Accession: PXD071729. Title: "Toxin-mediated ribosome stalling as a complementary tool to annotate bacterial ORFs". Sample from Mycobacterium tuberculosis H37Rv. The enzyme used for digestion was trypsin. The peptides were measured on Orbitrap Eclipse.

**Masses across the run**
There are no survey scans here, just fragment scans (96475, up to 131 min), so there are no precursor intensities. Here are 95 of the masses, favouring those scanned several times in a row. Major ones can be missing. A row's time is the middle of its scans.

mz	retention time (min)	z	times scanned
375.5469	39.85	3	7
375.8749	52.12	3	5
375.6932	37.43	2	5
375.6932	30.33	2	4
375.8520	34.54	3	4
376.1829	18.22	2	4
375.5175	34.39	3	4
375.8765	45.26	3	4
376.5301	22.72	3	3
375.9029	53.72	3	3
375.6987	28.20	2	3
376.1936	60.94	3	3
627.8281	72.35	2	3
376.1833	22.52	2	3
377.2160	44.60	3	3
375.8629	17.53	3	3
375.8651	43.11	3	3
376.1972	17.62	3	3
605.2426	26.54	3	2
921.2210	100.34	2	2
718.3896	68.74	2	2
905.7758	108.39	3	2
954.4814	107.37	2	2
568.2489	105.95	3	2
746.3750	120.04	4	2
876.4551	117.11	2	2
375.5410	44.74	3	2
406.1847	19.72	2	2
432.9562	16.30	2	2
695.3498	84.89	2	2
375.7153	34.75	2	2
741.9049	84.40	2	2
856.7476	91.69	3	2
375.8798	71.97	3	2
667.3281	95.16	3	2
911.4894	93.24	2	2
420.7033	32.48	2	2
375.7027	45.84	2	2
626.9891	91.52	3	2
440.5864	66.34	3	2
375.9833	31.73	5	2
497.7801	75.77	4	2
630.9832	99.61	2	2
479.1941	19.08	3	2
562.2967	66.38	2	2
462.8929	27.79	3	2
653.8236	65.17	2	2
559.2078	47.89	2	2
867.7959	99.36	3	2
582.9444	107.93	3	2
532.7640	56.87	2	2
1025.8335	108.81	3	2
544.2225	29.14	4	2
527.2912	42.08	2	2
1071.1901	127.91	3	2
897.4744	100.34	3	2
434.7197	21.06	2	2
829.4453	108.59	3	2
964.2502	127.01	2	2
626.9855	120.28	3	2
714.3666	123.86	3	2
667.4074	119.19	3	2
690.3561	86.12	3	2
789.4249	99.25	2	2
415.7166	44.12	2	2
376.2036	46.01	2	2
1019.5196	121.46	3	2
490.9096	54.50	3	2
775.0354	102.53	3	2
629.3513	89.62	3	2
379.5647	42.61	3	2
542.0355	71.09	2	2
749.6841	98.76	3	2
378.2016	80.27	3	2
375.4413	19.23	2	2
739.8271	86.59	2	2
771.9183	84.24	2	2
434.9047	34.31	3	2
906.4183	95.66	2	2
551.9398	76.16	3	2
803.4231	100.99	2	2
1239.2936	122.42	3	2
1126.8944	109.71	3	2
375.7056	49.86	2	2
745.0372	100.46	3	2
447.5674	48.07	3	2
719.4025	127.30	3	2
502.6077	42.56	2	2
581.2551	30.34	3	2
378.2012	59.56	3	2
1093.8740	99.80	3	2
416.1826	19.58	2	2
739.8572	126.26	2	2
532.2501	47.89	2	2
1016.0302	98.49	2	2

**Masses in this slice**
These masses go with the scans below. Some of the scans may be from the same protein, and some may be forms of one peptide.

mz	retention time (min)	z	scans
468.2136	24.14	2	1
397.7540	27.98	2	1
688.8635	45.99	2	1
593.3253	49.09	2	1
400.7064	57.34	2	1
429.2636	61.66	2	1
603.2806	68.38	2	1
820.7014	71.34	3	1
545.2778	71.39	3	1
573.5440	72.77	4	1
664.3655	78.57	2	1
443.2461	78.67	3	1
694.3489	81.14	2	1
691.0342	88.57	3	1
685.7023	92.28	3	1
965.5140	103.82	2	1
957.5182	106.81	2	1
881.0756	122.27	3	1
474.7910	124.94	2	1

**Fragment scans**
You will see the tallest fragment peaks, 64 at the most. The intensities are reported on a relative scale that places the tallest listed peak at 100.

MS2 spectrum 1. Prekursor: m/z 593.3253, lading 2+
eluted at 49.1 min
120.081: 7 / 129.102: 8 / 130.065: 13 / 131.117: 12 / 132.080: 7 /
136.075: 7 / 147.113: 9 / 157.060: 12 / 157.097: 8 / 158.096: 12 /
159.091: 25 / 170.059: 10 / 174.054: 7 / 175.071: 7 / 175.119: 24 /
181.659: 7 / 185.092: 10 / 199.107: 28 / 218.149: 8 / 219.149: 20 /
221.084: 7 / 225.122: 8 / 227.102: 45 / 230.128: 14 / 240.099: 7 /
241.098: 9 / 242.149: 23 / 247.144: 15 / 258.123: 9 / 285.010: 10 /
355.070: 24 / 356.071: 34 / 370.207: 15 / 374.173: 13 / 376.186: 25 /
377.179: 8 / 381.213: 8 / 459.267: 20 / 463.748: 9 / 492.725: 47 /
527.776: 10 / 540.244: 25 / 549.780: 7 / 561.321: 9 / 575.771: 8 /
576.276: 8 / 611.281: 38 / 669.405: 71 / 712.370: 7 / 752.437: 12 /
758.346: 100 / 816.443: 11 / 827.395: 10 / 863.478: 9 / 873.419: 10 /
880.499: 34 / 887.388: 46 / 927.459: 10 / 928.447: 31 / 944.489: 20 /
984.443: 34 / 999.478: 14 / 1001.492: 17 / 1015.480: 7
Fragment assignments: 175.119 y1, 459.267 y4, 669.405 y6, 816.443 y7, 944.489 y8, 242.149 b2, 370.207 b3, 752.437 y7-CH4SO, 880.499 y8-CH4SO, 225.122 b2-NH3, 561.321 parent-CH4SO 2+
Proposed sequence: IQQM(+15.99)PLGINR
Match confidence: 0.99
From: NADH-quinone oxidoreductase subunit B (nuoB, P9WJH1)
Probable second peptide in the scan: SDPEFAYSDR, 2+, precursor 593.75. Ions: 377.179 y3, 540.244 y4, 611.281 y5, 758.346 y6, 887.388 y7, 984.443 y8

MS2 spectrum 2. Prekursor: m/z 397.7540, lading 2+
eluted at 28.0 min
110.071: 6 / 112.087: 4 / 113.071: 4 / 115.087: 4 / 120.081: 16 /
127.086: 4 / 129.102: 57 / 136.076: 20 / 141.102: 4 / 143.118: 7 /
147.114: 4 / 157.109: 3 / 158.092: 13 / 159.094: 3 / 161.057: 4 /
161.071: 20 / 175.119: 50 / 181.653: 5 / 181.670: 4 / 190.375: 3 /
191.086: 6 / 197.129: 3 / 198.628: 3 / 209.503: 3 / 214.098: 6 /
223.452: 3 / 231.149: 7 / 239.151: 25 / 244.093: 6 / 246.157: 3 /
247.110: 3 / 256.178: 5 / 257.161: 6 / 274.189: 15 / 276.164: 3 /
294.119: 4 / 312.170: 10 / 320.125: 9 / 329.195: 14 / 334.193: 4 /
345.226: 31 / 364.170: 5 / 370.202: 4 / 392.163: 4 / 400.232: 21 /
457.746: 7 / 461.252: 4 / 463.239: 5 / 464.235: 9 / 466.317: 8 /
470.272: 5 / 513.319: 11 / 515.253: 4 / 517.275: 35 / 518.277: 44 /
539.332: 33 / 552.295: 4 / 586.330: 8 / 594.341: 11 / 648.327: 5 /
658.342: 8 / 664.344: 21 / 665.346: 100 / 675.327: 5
Fragment assignments: 175.119 y1, 329.195 y3, 539.332 y5, 256.178 b2, 466.317 b4, 157.109 y1-H2O, 158.092 y1-NH3, 312.170 y3-NH3, 239.151 b2-NH3, 112.087 imm(R-NH3), 159.094 y1-NH3 isotope
Proposed sequence: VRPLPGR
Match confidence: 0.55
Other candidates: none of these, probability 0.45
From: Dihydrofolate reductase (folA, P9WNX1), if the peptide is right

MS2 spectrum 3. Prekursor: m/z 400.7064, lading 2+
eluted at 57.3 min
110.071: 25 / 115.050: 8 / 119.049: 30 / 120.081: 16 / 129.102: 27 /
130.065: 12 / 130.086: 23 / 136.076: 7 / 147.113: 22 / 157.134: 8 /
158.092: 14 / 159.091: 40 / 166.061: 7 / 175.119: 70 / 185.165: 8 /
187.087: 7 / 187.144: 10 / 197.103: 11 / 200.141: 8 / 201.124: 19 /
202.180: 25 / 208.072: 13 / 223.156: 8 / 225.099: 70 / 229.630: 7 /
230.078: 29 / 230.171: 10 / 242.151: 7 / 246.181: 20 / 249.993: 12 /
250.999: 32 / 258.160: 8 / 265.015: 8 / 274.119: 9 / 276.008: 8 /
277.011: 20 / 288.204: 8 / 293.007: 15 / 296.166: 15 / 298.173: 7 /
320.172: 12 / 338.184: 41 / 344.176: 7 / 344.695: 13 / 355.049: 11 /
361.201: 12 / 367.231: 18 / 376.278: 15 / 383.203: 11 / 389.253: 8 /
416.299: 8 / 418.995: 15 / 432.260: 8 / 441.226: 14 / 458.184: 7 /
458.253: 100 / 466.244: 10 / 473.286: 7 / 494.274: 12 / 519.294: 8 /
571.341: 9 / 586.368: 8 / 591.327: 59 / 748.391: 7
Fragment assignments: 175.119 y1, 361.201 y2, 458.253 y3, 571.341 y4, 115.050 b2, 230.078 b3, 158.092 y1-NH3, 344.176 y2-NH3, 441.226 y3-NH3, 159.091 imm(W)
Proposed sequence: GGDIPWR
Match confidence: 0.90
Other candidates: GGDLPWR, probability 0.05
The sequence fits with Ile and with Leu.
From: Dihydrofolate reductase (folA, P9WNX1)

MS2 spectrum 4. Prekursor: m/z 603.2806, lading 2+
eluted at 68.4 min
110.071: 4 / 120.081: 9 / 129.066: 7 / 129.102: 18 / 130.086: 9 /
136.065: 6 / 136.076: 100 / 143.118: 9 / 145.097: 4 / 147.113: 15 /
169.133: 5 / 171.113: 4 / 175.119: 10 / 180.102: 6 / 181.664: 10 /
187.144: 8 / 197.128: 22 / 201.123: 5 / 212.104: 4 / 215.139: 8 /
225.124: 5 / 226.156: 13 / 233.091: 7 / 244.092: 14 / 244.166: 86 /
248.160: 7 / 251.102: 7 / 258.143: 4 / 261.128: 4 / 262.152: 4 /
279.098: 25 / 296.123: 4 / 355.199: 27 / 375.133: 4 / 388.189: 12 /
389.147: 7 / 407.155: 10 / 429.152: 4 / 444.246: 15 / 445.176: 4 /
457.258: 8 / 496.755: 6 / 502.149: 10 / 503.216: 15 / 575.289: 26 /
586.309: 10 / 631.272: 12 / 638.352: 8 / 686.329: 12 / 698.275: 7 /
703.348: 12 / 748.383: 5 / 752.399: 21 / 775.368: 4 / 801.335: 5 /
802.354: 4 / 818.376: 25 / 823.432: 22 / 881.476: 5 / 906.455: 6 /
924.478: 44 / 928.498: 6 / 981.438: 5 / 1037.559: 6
Fragment assignments: 147.113 y1, 244.166 y2, 444.246 y4, 575.289 y5, 703.348 y6, 818.376 y7, 981.438 y8, 225.124 b2, 388.189 b3, 503.216 b4, 631.272 b5, 129.102 y1-H2O, 130.086 y1-NH3, 226.156 y2-H2O, 355.199 y3-H2O, 197.128 a2, 244.092 int DQ, 251.102 int YD-CO, 279.098 int YD, 375.133 int DQM, 407.155 int YDQ, 136.076 imm(Y)
Proposed sequence: (-17.03)-QIYDQMAEPK
Match confidence: 0.99
From: NADH-quinone oxidoreductase subunit B (nuoB, P9WJH1)

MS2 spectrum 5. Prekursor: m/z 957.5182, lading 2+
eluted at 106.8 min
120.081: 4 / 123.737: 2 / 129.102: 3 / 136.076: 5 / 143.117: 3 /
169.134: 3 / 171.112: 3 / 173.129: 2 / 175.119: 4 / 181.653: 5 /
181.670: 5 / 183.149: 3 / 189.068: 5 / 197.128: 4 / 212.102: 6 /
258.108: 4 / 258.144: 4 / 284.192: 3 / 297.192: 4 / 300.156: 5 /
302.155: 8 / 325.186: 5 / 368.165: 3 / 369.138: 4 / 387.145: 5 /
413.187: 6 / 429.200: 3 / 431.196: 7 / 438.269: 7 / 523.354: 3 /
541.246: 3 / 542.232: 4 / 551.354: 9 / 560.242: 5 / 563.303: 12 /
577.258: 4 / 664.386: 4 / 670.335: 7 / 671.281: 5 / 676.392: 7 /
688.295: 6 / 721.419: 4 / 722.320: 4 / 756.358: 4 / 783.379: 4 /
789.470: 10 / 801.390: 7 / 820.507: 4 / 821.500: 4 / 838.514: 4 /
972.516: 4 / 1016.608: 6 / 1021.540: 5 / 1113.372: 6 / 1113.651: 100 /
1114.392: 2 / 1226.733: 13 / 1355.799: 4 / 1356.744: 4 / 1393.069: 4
Fragment assignments: 563.303 y5, 676.392 y6, 789.470 y7, 1016.608 y10, 1113.651 y11, 1226.733 y12, 189.068 b2, 302.155 b3, 431.196 b4, 560.242 b5, 688.295 b6, 801.390 b7, 129.102 y1-H2O, 258.144 y2-H2O, 413.187 b4-H2O, 542.232 b5-H2O, 671.281 b6-NH3, 783.379 b7-H2O, 143.117 int GL-CO, 171.112 int GL, 212.102 int PGG, 258.108 int EQ, 300.156 int GLE, 325.186 int LPGG, 429.200 int GLEE, 438.269 int PGGIL, 551.354 int PGGILL
Proposed sequence: MGLEEQLPGGILLSTVEK
Match confidence: 0.99
From: NADH-quinone oxidoreductase subunit B (nuoB, P9WJH1)

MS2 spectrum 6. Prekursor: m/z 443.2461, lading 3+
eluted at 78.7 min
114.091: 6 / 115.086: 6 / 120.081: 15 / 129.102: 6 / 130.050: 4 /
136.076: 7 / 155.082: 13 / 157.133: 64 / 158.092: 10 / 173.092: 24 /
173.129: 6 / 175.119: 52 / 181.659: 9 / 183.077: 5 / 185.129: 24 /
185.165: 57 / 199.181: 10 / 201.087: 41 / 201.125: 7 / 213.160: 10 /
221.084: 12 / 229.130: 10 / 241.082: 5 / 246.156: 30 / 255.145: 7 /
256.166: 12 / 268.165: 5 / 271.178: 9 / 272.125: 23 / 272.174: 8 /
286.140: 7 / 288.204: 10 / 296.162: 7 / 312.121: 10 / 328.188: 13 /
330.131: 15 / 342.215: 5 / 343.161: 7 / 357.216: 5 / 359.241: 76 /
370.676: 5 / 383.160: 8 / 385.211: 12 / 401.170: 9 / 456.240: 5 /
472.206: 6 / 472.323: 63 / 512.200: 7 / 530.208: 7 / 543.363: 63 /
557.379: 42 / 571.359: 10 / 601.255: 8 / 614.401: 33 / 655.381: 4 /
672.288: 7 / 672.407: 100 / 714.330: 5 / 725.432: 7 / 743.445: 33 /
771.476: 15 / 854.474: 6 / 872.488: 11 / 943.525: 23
Fragment assignments: 175.119 y1, 246.156 y2, 359.241 y3, 472.323 y4, 543.363 y5, 614.401 y6, 743.445 y7, 872.488 y8, 943.525 y9, 185.129 b2, 256.166 b3, 385.211 b4, 456.240 b5, 714.330 b7, 158.092 y1-NH3, 229.130 y2-NH3, 342.215 y3-NH3, 725.432 y7-H2O, 854.474 y8-H2O, 157.133 a2, 357.216 a4, 173.092 int AE-CO, 183.077 int AE-H2O, 201.087 int AE, 272.125 int AEA, 312.121 int EAE-H2O, 330.131 int EAE, 401.170 int AEAE
Proposed sequence: AIAEAEEAALLAR
Match confidence: 0.99
From: NADH-quinone oxidoreductase subunit B (nuoB, P9WJH1)

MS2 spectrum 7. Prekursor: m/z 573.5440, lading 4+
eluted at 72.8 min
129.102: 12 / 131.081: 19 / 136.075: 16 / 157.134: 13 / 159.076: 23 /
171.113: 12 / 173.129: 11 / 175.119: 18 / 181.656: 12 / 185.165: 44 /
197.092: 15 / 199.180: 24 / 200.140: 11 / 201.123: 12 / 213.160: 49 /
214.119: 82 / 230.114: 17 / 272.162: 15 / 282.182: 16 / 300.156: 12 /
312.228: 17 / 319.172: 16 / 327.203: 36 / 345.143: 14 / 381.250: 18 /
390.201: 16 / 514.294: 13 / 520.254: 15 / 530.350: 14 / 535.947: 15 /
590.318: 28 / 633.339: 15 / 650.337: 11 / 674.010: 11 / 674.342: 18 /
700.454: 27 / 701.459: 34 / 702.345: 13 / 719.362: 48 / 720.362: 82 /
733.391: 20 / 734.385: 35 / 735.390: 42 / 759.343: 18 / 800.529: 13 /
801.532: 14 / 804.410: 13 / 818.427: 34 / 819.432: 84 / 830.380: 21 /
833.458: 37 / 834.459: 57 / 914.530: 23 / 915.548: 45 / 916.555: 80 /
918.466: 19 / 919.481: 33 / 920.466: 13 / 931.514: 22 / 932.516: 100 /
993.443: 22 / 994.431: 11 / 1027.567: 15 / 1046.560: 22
Fragment assignments: 175.119 y1, 319.172 y3, 759.343 y7, 830.380 y8, 993.443 y9, 650.337 y18 3+, 674.010 y19 3+, 735.390 y21 3+, 159.076 b2, 272.162 b3, 719.362 y13-H2O 2+, 818.427 b9-H2O, 920.466 b18-H2O 2+, 131.081 a2, 136.075 imm(Y), 674.342 y19 3+ isotope
Proposed sequence: SALADIGAHHVLIYASTHDSGR
Match confidence: 0.90
From: Possible fatty-acid-CoA ligase FadD16 (Fatty-acid-CoA synthetase) (Fatty-acid-CoA synthase) (fadD16, I6Y4Z4)
Probable second peptide in the scan: VNLVESLGADK, 2+, precursor 572.82. Ions: 214.119 b2, 327.203 b3, 390.201 y4, 590.318 y6, 931.514 y9

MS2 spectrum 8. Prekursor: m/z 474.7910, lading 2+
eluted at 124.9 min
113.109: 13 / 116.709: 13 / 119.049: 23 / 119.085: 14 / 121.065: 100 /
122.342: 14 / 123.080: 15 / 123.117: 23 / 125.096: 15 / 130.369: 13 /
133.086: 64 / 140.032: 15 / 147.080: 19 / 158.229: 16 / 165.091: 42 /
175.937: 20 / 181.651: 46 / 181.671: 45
Fragment assignments: no ion series assigned
Proposed sequence: unidentified

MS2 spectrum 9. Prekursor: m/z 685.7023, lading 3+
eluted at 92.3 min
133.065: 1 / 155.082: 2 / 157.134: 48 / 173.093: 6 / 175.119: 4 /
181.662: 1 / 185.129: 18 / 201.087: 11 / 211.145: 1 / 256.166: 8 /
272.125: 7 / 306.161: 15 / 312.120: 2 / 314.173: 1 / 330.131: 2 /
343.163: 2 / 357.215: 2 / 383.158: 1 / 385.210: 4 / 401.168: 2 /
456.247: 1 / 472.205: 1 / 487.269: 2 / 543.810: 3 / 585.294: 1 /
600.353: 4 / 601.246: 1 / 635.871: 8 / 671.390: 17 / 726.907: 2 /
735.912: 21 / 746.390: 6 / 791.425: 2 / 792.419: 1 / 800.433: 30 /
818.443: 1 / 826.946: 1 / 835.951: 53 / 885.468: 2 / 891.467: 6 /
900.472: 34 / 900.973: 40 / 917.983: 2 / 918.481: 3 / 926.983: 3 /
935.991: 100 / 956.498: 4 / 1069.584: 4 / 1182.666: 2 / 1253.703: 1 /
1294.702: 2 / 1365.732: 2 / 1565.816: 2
Relative to scan 6, the neutral mass is about 727.37 Da heavier. Recurring here: that scan's b2, b3, b4, b5 and y1.
Fragment assignments: 175.119 y1, 306.161 y2, 746.390 y6, 487.269 y8 2+, 543.810 y9 2+, 600.353 y10 2+, 635.871 y11 2+, 671.390 y12 2+, 735.912 y13 2+, 800.433 y14 2+, 835.951 y15 2+, 900.472 y16 2+, 935.991 y17 2+, 185.129 b2, 256.166 b3, 385.210 b4, 456.247 b5, 585.294 b6, 885.468 y7-NH3, 956.498 y8-NH3, 1069.584 y9-NH3, 1182.666 y10-NH3, 1253.703 y11-NH3, 726.907 y13-H2O 2+, 791.425 y14-H2O 2+, 826.946 y15-H2O 2+, 891.467 y16-H2O 2+, 926.983 y17-H2O 2+, 157.134 a2, 357.215 a4, 173.093 int AE-CO, 201.087 int AE, 272.125 int AEA, 312.120 int EAE-H2O, 314.173 int IAE, 330.131 int EAE, 401.168 int AEAE, 900.973 y16 2+ isotope
Proposed sequence: AIAEAEEAALLARPTIEMR
Match confidence: 0.99
From: NADH-quinone oxidoreductase subunit B (nuoB, P9WJH1)

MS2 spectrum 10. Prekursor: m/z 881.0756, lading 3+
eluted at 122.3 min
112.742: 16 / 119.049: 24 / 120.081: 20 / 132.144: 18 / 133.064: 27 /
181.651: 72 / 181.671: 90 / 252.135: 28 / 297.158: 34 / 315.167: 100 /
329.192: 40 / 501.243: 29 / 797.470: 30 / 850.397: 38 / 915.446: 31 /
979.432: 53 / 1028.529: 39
Fragment assignments: 329.192 y3, 850.397 y8, 979.432 y9, 315.167 b3, 501.243 b4, 297.158 b3-H2O, 120.081 imm(F)
Proposed sequence: NSLWPATFGLAC(+57.02)C(+57.02)AIEMM(+15.99)ATAGPR
Match confidence: 0.45
Other candidates: NSLWPATFGLAC(+57.02)C(+57.02)AIEM(+15.99)MATAGPR, probability 0.15; none of these, probability 0.40
Localization is not certain.
From: NADH-quinone oxidoreductase subunit B (nuoB, P9WJH1), if the peptide is right

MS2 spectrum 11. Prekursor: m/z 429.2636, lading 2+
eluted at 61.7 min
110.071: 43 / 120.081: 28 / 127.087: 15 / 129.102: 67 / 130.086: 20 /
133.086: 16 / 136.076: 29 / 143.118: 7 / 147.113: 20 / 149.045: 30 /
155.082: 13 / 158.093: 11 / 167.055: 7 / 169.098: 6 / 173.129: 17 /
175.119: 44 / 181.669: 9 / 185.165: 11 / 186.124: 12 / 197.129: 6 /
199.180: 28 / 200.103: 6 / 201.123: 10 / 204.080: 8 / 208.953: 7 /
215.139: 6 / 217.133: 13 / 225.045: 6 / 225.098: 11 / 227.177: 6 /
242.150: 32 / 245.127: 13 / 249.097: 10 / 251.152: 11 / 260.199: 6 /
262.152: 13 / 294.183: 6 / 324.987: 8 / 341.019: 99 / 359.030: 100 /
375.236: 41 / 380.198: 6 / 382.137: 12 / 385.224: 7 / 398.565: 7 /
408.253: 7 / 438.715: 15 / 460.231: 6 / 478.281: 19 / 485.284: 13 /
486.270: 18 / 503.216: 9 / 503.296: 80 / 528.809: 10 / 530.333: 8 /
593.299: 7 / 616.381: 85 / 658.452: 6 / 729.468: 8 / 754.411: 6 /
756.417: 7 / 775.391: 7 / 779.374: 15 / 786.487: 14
Fragment assignments: 175.119 y1, 262.152 y2, 375.236 y3, 503.296 y4, 616.381 y5, 729.468 y6, 786.487 y7, 242.150 b3, 158.093 y1-NH3, 245.127 y2-NH3, 485.284 y4-H2O, 486.270 y4-NH3
Proposed sequence: AGIIQLSR
Match confidence: 0.99
From: Probable short-chain type dehydrogenase/reductase (Rv1941, I6XZC4)

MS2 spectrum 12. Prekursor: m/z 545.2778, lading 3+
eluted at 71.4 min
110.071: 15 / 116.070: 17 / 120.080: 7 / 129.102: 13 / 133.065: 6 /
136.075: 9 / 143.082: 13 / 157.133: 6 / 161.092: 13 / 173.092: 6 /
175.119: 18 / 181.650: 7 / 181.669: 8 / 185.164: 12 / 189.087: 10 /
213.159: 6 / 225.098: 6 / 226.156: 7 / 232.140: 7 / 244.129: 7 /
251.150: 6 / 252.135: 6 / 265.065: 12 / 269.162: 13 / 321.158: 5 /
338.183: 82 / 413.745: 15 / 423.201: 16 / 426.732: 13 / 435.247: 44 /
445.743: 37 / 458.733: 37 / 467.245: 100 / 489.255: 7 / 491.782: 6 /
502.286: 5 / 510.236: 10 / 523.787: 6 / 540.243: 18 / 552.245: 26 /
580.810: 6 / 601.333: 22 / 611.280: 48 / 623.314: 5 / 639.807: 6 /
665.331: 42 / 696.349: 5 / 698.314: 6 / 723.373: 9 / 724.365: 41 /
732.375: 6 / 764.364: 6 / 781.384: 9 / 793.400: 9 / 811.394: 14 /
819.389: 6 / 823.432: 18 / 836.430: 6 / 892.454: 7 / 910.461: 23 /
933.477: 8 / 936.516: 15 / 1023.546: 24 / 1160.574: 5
Fragment assignments: 175.119 y1, 338.183 y2, 540.243 y4, 724.365 y6, 823.432 y7, 936.516 y8, 580.810 y10 2+, 723.373 y13 2+, 189.087 b2, 611.280 b6, 698.314 b7, 811.394 b8, 910.461 b9, 1023.546 b10, 321.158 y2-NH3, 892.454 b9-H2O, 161.092 a2, 423.201 int GDIH, 110.071 imm(H), 136.075 imm(Y)
Proposed sequence: STGDIHSLVIASDYR
Match confidence: 0.99
From: Possible fatty-acid-CoA ligase FadD16 (Fatty-acid-CoA synthetase) (Fatty-acid-CoA synthase) (fadD16, I6Y4Z4)

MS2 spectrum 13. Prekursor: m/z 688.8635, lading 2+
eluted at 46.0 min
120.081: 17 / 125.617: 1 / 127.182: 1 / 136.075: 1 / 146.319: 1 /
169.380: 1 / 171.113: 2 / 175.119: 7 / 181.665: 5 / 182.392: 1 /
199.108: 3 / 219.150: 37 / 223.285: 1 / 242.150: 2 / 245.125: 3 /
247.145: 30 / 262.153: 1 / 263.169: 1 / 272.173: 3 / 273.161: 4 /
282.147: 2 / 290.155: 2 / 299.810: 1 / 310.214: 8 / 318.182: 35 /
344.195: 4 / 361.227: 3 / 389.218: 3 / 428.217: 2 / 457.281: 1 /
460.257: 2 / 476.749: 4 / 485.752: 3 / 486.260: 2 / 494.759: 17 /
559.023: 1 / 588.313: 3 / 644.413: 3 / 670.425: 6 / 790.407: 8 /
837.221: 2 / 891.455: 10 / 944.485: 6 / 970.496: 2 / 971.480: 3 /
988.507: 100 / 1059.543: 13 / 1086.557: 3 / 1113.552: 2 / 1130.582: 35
Fragment assignments: 175.119 y1, 272.173 y2, 460.257 y4, 588.313 y5, 790.407 y7, 891.455 y8, 988.507 y9, 494.759 y9 2+, 1059.543 y10, 1130.582 y11, 247.145 b2, 318.182 b3, 389.218 b4, 970.496 y9-H2O, 971.480 y9-NH3, 485.752 y9-H2O 2+, 1113.552 y11-NH3, 219.150 a2, 361.227 a4, 171.113 int VA, 199.108 int PT, 242.150 int VAA, 120.081 imm(F)
Proposed sequence: FVAAPTTTQSTPR
Match confidence: 0.99
From: Possible fatty-acid-CoA ligase FadD16 (Fatty-acid-CoA synthetase) (Fatty-acid-CoA synthase) (fadD16, I6Y4Z4)

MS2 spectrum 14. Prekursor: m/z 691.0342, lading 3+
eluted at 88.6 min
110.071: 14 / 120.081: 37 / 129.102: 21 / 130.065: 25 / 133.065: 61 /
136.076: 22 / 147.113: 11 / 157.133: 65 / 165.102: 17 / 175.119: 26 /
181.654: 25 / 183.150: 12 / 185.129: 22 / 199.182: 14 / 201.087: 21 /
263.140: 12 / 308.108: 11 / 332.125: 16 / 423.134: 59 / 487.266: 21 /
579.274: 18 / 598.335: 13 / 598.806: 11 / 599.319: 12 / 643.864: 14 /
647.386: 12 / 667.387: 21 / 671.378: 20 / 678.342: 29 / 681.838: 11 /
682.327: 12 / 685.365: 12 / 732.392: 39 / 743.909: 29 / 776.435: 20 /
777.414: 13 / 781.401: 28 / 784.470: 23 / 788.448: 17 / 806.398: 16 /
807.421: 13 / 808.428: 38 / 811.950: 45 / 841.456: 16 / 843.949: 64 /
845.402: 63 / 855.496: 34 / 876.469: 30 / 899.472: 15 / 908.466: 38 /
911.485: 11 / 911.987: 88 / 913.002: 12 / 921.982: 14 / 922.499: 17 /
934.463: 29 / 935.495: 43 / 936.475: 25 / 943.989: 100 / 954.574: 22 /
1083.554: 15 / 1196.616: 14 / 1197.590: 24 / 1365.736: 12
Relative to scan 9, this peptide measures about 16.00 Da heavier. Shared peaks include that scan's b2 and y1. Moved by the same mass, divided by the ion's charge: that scan's y11 2+ to 643.864, y13 2+ to 743.909, y14 2+ to 808.428, y15 2+ to 843.949, y16 2+ to 908.466.
Fragment assignments: 175.119 y1, 643.864 y11 2+, 743.909 y13 2+, 808.428 y14 2+, 843.949 y15 2+, 908.466 y16 2+, 943.989 y17 2+, 185.129 b2, 776.435 y14-CH4SO 2+, 811.950 y15-CH4SO 2+, 876.469 y16-CH4SO 2+, 899.472 y16-H2O 2+, 911.987 y17-CH4SO 2+, 157.133 a2, 685.365 parent-NH3 3+
Proposed sequence: AIAEAEEAALLARPTIEM(+15.99)R
Match confidence: 0.90
From: NADH-quinone oxidoreductase subunit B (nuoB, P9WJH1)

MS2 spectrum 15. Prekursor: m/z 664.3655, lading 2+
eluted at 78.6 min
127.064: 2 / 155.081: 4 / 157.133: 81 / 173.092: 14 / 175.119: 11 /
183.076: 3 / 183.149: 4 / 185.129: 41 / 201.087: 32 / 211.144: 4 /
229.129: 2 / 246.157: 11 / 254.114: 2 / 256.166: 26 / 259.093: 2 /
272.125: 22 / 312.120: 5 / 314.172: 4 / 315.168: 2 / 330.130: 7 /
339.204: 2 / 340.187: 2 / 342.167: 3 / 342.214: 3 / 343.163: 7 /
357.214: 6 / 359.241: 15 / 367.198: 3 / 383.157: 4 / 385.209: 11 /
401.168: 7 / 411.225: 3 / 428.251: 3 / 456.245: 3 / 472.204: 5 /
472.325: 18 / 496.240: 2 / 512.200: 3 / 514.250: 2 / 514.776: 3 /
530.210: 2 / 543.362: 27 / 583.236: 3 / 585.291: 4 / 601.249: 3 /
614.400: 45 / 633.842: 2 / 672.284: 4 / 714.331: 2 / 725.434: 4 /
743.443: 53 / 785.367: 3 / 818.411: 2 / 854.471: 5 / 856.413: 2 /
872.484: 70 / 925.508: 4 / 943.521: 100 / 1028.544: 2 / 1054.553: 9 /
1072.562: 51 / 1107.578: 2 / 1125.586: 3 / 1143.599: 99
The same neutral mass as scan 6, in a different charge state and at about the same time. The peaks in common include that scan's y2, y3, y4, y5, y6, y7, y8 and y9.
Fragment assignments: 175.119 y1, 246.157 y2, 359.241 y3, 472.325 y4, 543.362 y5, 614.400 y6, 743.443 y7, 872.484 y8, 943.521 y9, 1072.562 y10, 1143.599 y11, 185.129 b2, 256.166 b3, 385.209 b4, 456.245 b5, 585.291 b6, 714.331 b7, 785.367 b8, 856.413 b9, 229.129 y2-NH3, 342.214 y3-NH3, 725.434 y7-H2O, 854.471 y8-H2O, 925.508 y9-H2O, 1054.553 y10-H2O, 1125.586 y11-H2O, 367.198 b4-H2O, 157.133 a2, 357.214 a4, 428.251 a5, 173.092 int AE-CO, 183.076 int AE-H2O, 201.087 int AE, 254.114 int AEA-H2O, 259.093 int EE, 272.125 int AEA, 312.120 int EAE-H2O, 314.172 int IAE, 330.130 int EAE, 401.168 int AEAE
Proposed sequence: AIAEAEEAALLAR
Match confidence: 0.99
From: NADH-quinone oxidoreductase subunit B (nuoB, P9WJH1)

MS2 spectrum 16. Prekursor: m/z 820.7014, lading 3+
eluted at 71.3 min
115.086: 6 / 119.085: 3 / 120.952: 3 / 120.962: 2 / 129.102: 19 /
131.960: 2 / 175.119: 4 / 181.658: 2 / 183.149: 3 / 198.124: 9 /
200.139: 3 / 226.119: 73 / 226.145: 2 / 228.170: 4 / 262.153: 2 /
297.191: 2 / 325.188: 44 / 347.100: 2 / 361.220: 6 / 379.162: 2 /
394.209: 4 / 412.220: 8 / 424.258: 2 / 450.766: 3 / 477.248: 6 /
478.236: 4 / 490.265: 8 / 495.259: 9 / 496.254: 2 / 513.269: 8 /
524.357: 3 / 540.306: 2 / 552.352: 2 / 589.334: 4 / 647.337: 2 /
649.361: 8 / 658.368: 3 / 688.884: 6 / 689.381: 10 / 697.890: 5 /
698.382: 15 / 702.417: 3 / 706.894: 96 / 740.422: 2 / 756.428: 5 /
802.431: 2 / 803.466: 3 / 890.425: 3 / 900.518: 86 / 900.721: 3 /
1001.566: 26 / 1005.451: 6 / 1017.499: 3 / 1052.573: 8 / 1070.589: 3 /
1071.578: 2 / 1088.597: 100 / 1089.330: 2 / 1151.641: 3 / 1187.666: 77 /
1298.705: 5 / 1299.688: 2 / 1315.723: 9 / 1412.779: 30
Fragment assignments: 647.337 y7, 890.425 y10, 1005.451 y11, 129.102 y1-H2O
Proposed sequence: LADEGC(+57.02)HVLC(+57.02)ADIDGDAADAAATK as its M+1 isotope
Match confidence: 0.60
Other candidates: none of these, probability 0.40
From: Probable short-chain type dehydrogenase/reductase (Rv1941, I6XZC4), if the peptide is right

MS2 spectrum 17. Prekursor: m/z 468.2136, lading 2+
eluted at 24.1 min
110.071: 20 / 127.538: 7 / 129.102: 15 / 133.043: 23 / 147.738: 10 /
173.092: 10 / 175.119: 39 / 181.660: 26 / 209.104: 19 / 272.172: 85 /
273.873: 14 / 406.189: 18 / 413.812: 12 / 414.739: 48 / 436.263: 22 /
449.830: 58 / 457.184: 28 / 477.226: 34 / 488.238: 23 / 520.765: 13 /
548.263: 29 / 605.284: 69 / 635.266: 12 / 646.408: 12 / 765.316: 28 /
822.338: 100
Fragment assignments: 175.119 y1, 406.189 y3, 477.226 y4, 548.263 y5, 605.284 y6, 765.316 y7, 822.338 y8, 133.043 imm(C(cam))
Proposed sequence: IGC(+57.02)GAAAC(+57.02)R
Match confidence: 0.99
From: Probable short-chain type dehydrogenase/reductase (Rv1941, I6XZC4)

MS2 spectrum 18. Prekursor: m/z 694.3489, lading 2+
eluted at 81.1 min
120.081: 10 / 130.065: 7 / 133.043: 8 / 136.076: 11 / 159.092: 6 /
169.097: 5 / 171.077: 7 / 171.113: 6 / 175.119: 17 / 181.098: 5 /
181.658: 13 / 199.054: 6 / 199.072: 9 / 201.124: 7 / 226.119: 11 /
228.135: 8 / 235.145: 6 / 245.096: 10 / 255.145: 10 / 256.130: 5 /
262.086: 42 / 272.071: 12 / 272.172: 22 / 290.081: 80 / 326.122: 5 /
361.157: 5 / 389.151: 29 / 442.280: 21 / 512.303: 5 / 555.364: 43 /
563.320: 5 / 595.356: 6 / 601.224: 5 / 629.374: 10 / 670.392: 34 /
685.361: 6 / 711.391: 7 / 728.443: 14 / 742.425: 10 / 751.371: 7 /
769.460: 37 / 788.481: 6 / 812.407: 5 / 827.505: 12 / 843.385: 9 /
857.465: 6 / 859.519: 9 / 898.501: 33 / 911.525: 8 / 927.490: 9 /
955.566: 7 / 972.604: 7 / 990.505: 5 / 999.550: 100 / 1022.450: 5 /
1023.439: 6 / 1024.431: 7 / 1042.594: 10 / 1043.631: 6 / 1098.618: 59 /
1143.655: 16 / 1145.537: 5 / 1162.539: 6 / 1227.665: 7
Fragment assignments: 175.119 y1, 272.172 y2, 442.280 y4, 555.364 y5, 670.392 y6, 769.460 y7, 898.501 y8, 999.550 y9, 1098.618 y10, 1227.665 y11, 290.081 b2, 389.151 b3, 255.145 y2-NH3, 272.071 b2-H2O, 133.043 a1, 262.086 a2, 361.157 a3, 171.113 int IG, 201.124 int VT
Proposed sequence: C(+57.02)EVTEVDIGLPR
Match confidence: 0.99
From: Dihydrofolate reductase (folA, P9WNX1)

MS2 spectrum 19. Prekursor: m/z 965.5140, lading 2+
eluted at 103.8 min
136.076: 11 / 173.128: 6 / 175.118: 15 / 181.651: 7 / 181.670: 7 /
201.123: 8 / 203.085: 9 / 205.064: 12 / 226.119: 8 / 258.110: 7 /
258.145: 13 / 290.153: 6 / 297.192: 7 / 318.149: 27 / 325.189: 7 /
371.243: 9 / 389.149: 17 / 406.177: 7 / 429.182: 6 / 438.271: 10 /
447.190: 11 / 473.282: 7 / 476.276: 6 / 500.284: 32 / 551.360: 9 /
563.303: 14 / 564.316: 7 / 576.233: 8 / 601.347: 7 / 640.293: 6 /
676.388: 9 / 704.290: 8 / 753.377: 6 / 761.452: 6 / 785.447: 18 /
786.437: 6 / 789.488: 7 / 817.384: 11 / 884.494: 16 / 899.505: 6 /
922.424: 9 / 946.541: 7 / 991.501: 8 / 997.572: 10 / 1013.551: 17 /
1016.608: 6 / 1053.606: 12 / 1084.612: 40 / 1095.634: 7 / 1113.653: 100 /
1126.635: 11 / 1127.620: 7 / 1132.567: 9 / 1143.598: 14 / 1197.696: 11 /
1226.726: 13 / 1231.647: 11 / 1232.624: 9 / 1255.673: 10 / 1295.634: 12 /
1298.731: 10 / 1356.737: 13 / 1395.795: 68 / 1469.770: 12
Against scan 5, the neutral mass is about 15.99 Da heavier. Shared peaks include scan 5's y5, y6, y10, y11 and y12. Shifted by that mass: that scan's b2 to 205.064, b3 to 318.149, b4 to 447.190, b5 to 576.233, b6 to 704.290.
Fragment assignments: 476.276 y4, 563.303 y5, 676.388 y6, 1016.608 y10, 1113.653 y11, 1226.726 y12, 205.064 b2, 318.149 b3, 447.190 b4, 576.233 b5, 704.290 b6, 817.384 b7, 258.145 y2-H2O, 500.284 y10-NH3 2+, 1095.634 y11-H2O, 429.182 b4-H2O, 640.293 b6-CH4SO, 753.377 b7-CH4SO, 290.153 a3, 325.189 int LPGG, 438.271 int PGGIL, 551.360 int PGGILL
Proposed sequence: M(+15.99)GLEEQLPGGILLSTVEK
Match confidence: 0.99
From: NADH-quinone oxidoreductase subunit B (nuoB, P9WJH1)

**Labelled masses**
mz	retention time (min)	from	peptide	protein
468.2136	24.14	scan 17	IGC(+57.02)GAAAC(+57.02)R	Probable short-chain type dehydrogenase/reductase (I6XZC4)
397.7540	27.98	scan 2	VRPLPGR (uncertain)	folA, if the peptide is right
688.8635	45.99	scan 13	FVAAPTTTQSTPR	fadD16
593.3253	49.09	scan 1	IQQM(+15.99)PLGINR	nuoB
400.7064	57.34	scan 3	GGDIPWR	folA
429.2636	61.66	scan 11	AGIIQLSR	Probable short-chain type dehydrogenase/reductase (I6XZC4)
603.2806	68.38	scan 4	(-17.03)-QIYDQMAEPK	nuoB
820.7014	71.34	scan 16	LADEGC(+57.02)HVLC(+57.02)ADIDGDAADAAATK as its M+1 isotope (uncertain)	Probable short-chain type dehydrogenase/reductase (I6XZC4), if the peptide is right
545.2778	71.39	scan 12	STGDIHSLVIASDYR	fadD16
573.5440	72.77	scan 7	SALADIGAHHVLIYASTHDSGR	fadD16
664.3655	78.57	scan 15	AIAEAEEAALLAR	nuoB
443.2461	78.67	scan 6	AIAEAEEAALLAR	nuoB
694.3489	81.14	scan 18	C(+57.02)EVTEVDIGLPR	folA
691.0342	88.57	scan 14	AIAEAEEAALLARPTIEM(+15.99)R	nuoB
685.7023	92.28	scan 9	AIAEAEEAALLARPTIEMR	nuoB
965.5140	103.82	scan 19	M(+15.99)GLEEQLPGGILLSTVEK	nuoB
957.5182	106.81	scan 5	MGLEEQLPGGILLSTVEK	nuoB
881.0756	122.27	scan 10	NSLWPATFGLAC(+57.02)C(+57.02)AIEMM(+15.99)ATAGPR (only a guess)	nuoB, if the peptide is right
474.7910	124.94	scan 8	unlabelled	-

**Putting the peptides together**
- Scans 1, 4, 5, 6, 9, 14, 15 and 19: 5 peptides of NADH-quinone oxidoreductase subunit B (nuoB, P9WJH1). These scans cover residues 1-18, 86-95, 150-159 and 162-180 of its 184 residues. Scan 10 may belong here too.
- Scans 3 and 18: 2 peptides of Dihydrofolate reductase (folA, P9WNX1). These scans cover residues 19-25 and 112-123 of its 161 residues. Scan 2 may belong here too.
- Scans 7, 12 and 13: 3 peptides of Possible fatty-acid-CoA ligase FadD16 (Fatty-acid-CoA synthetase) (Fatty-acid-CoA synthase) (fadD16, I6Y4Z4). These scans cover residues 68-82, 98-119 and 165-177 of its 278 residues.
- Scans 11 and 17: 2 peptides of Probable short-chain type dehydrogenase/reductase (Rv1941, I6XZC4). These scans cover residues 52-60 and 159-166 of its 256 residues. Scan 16 may belong here too.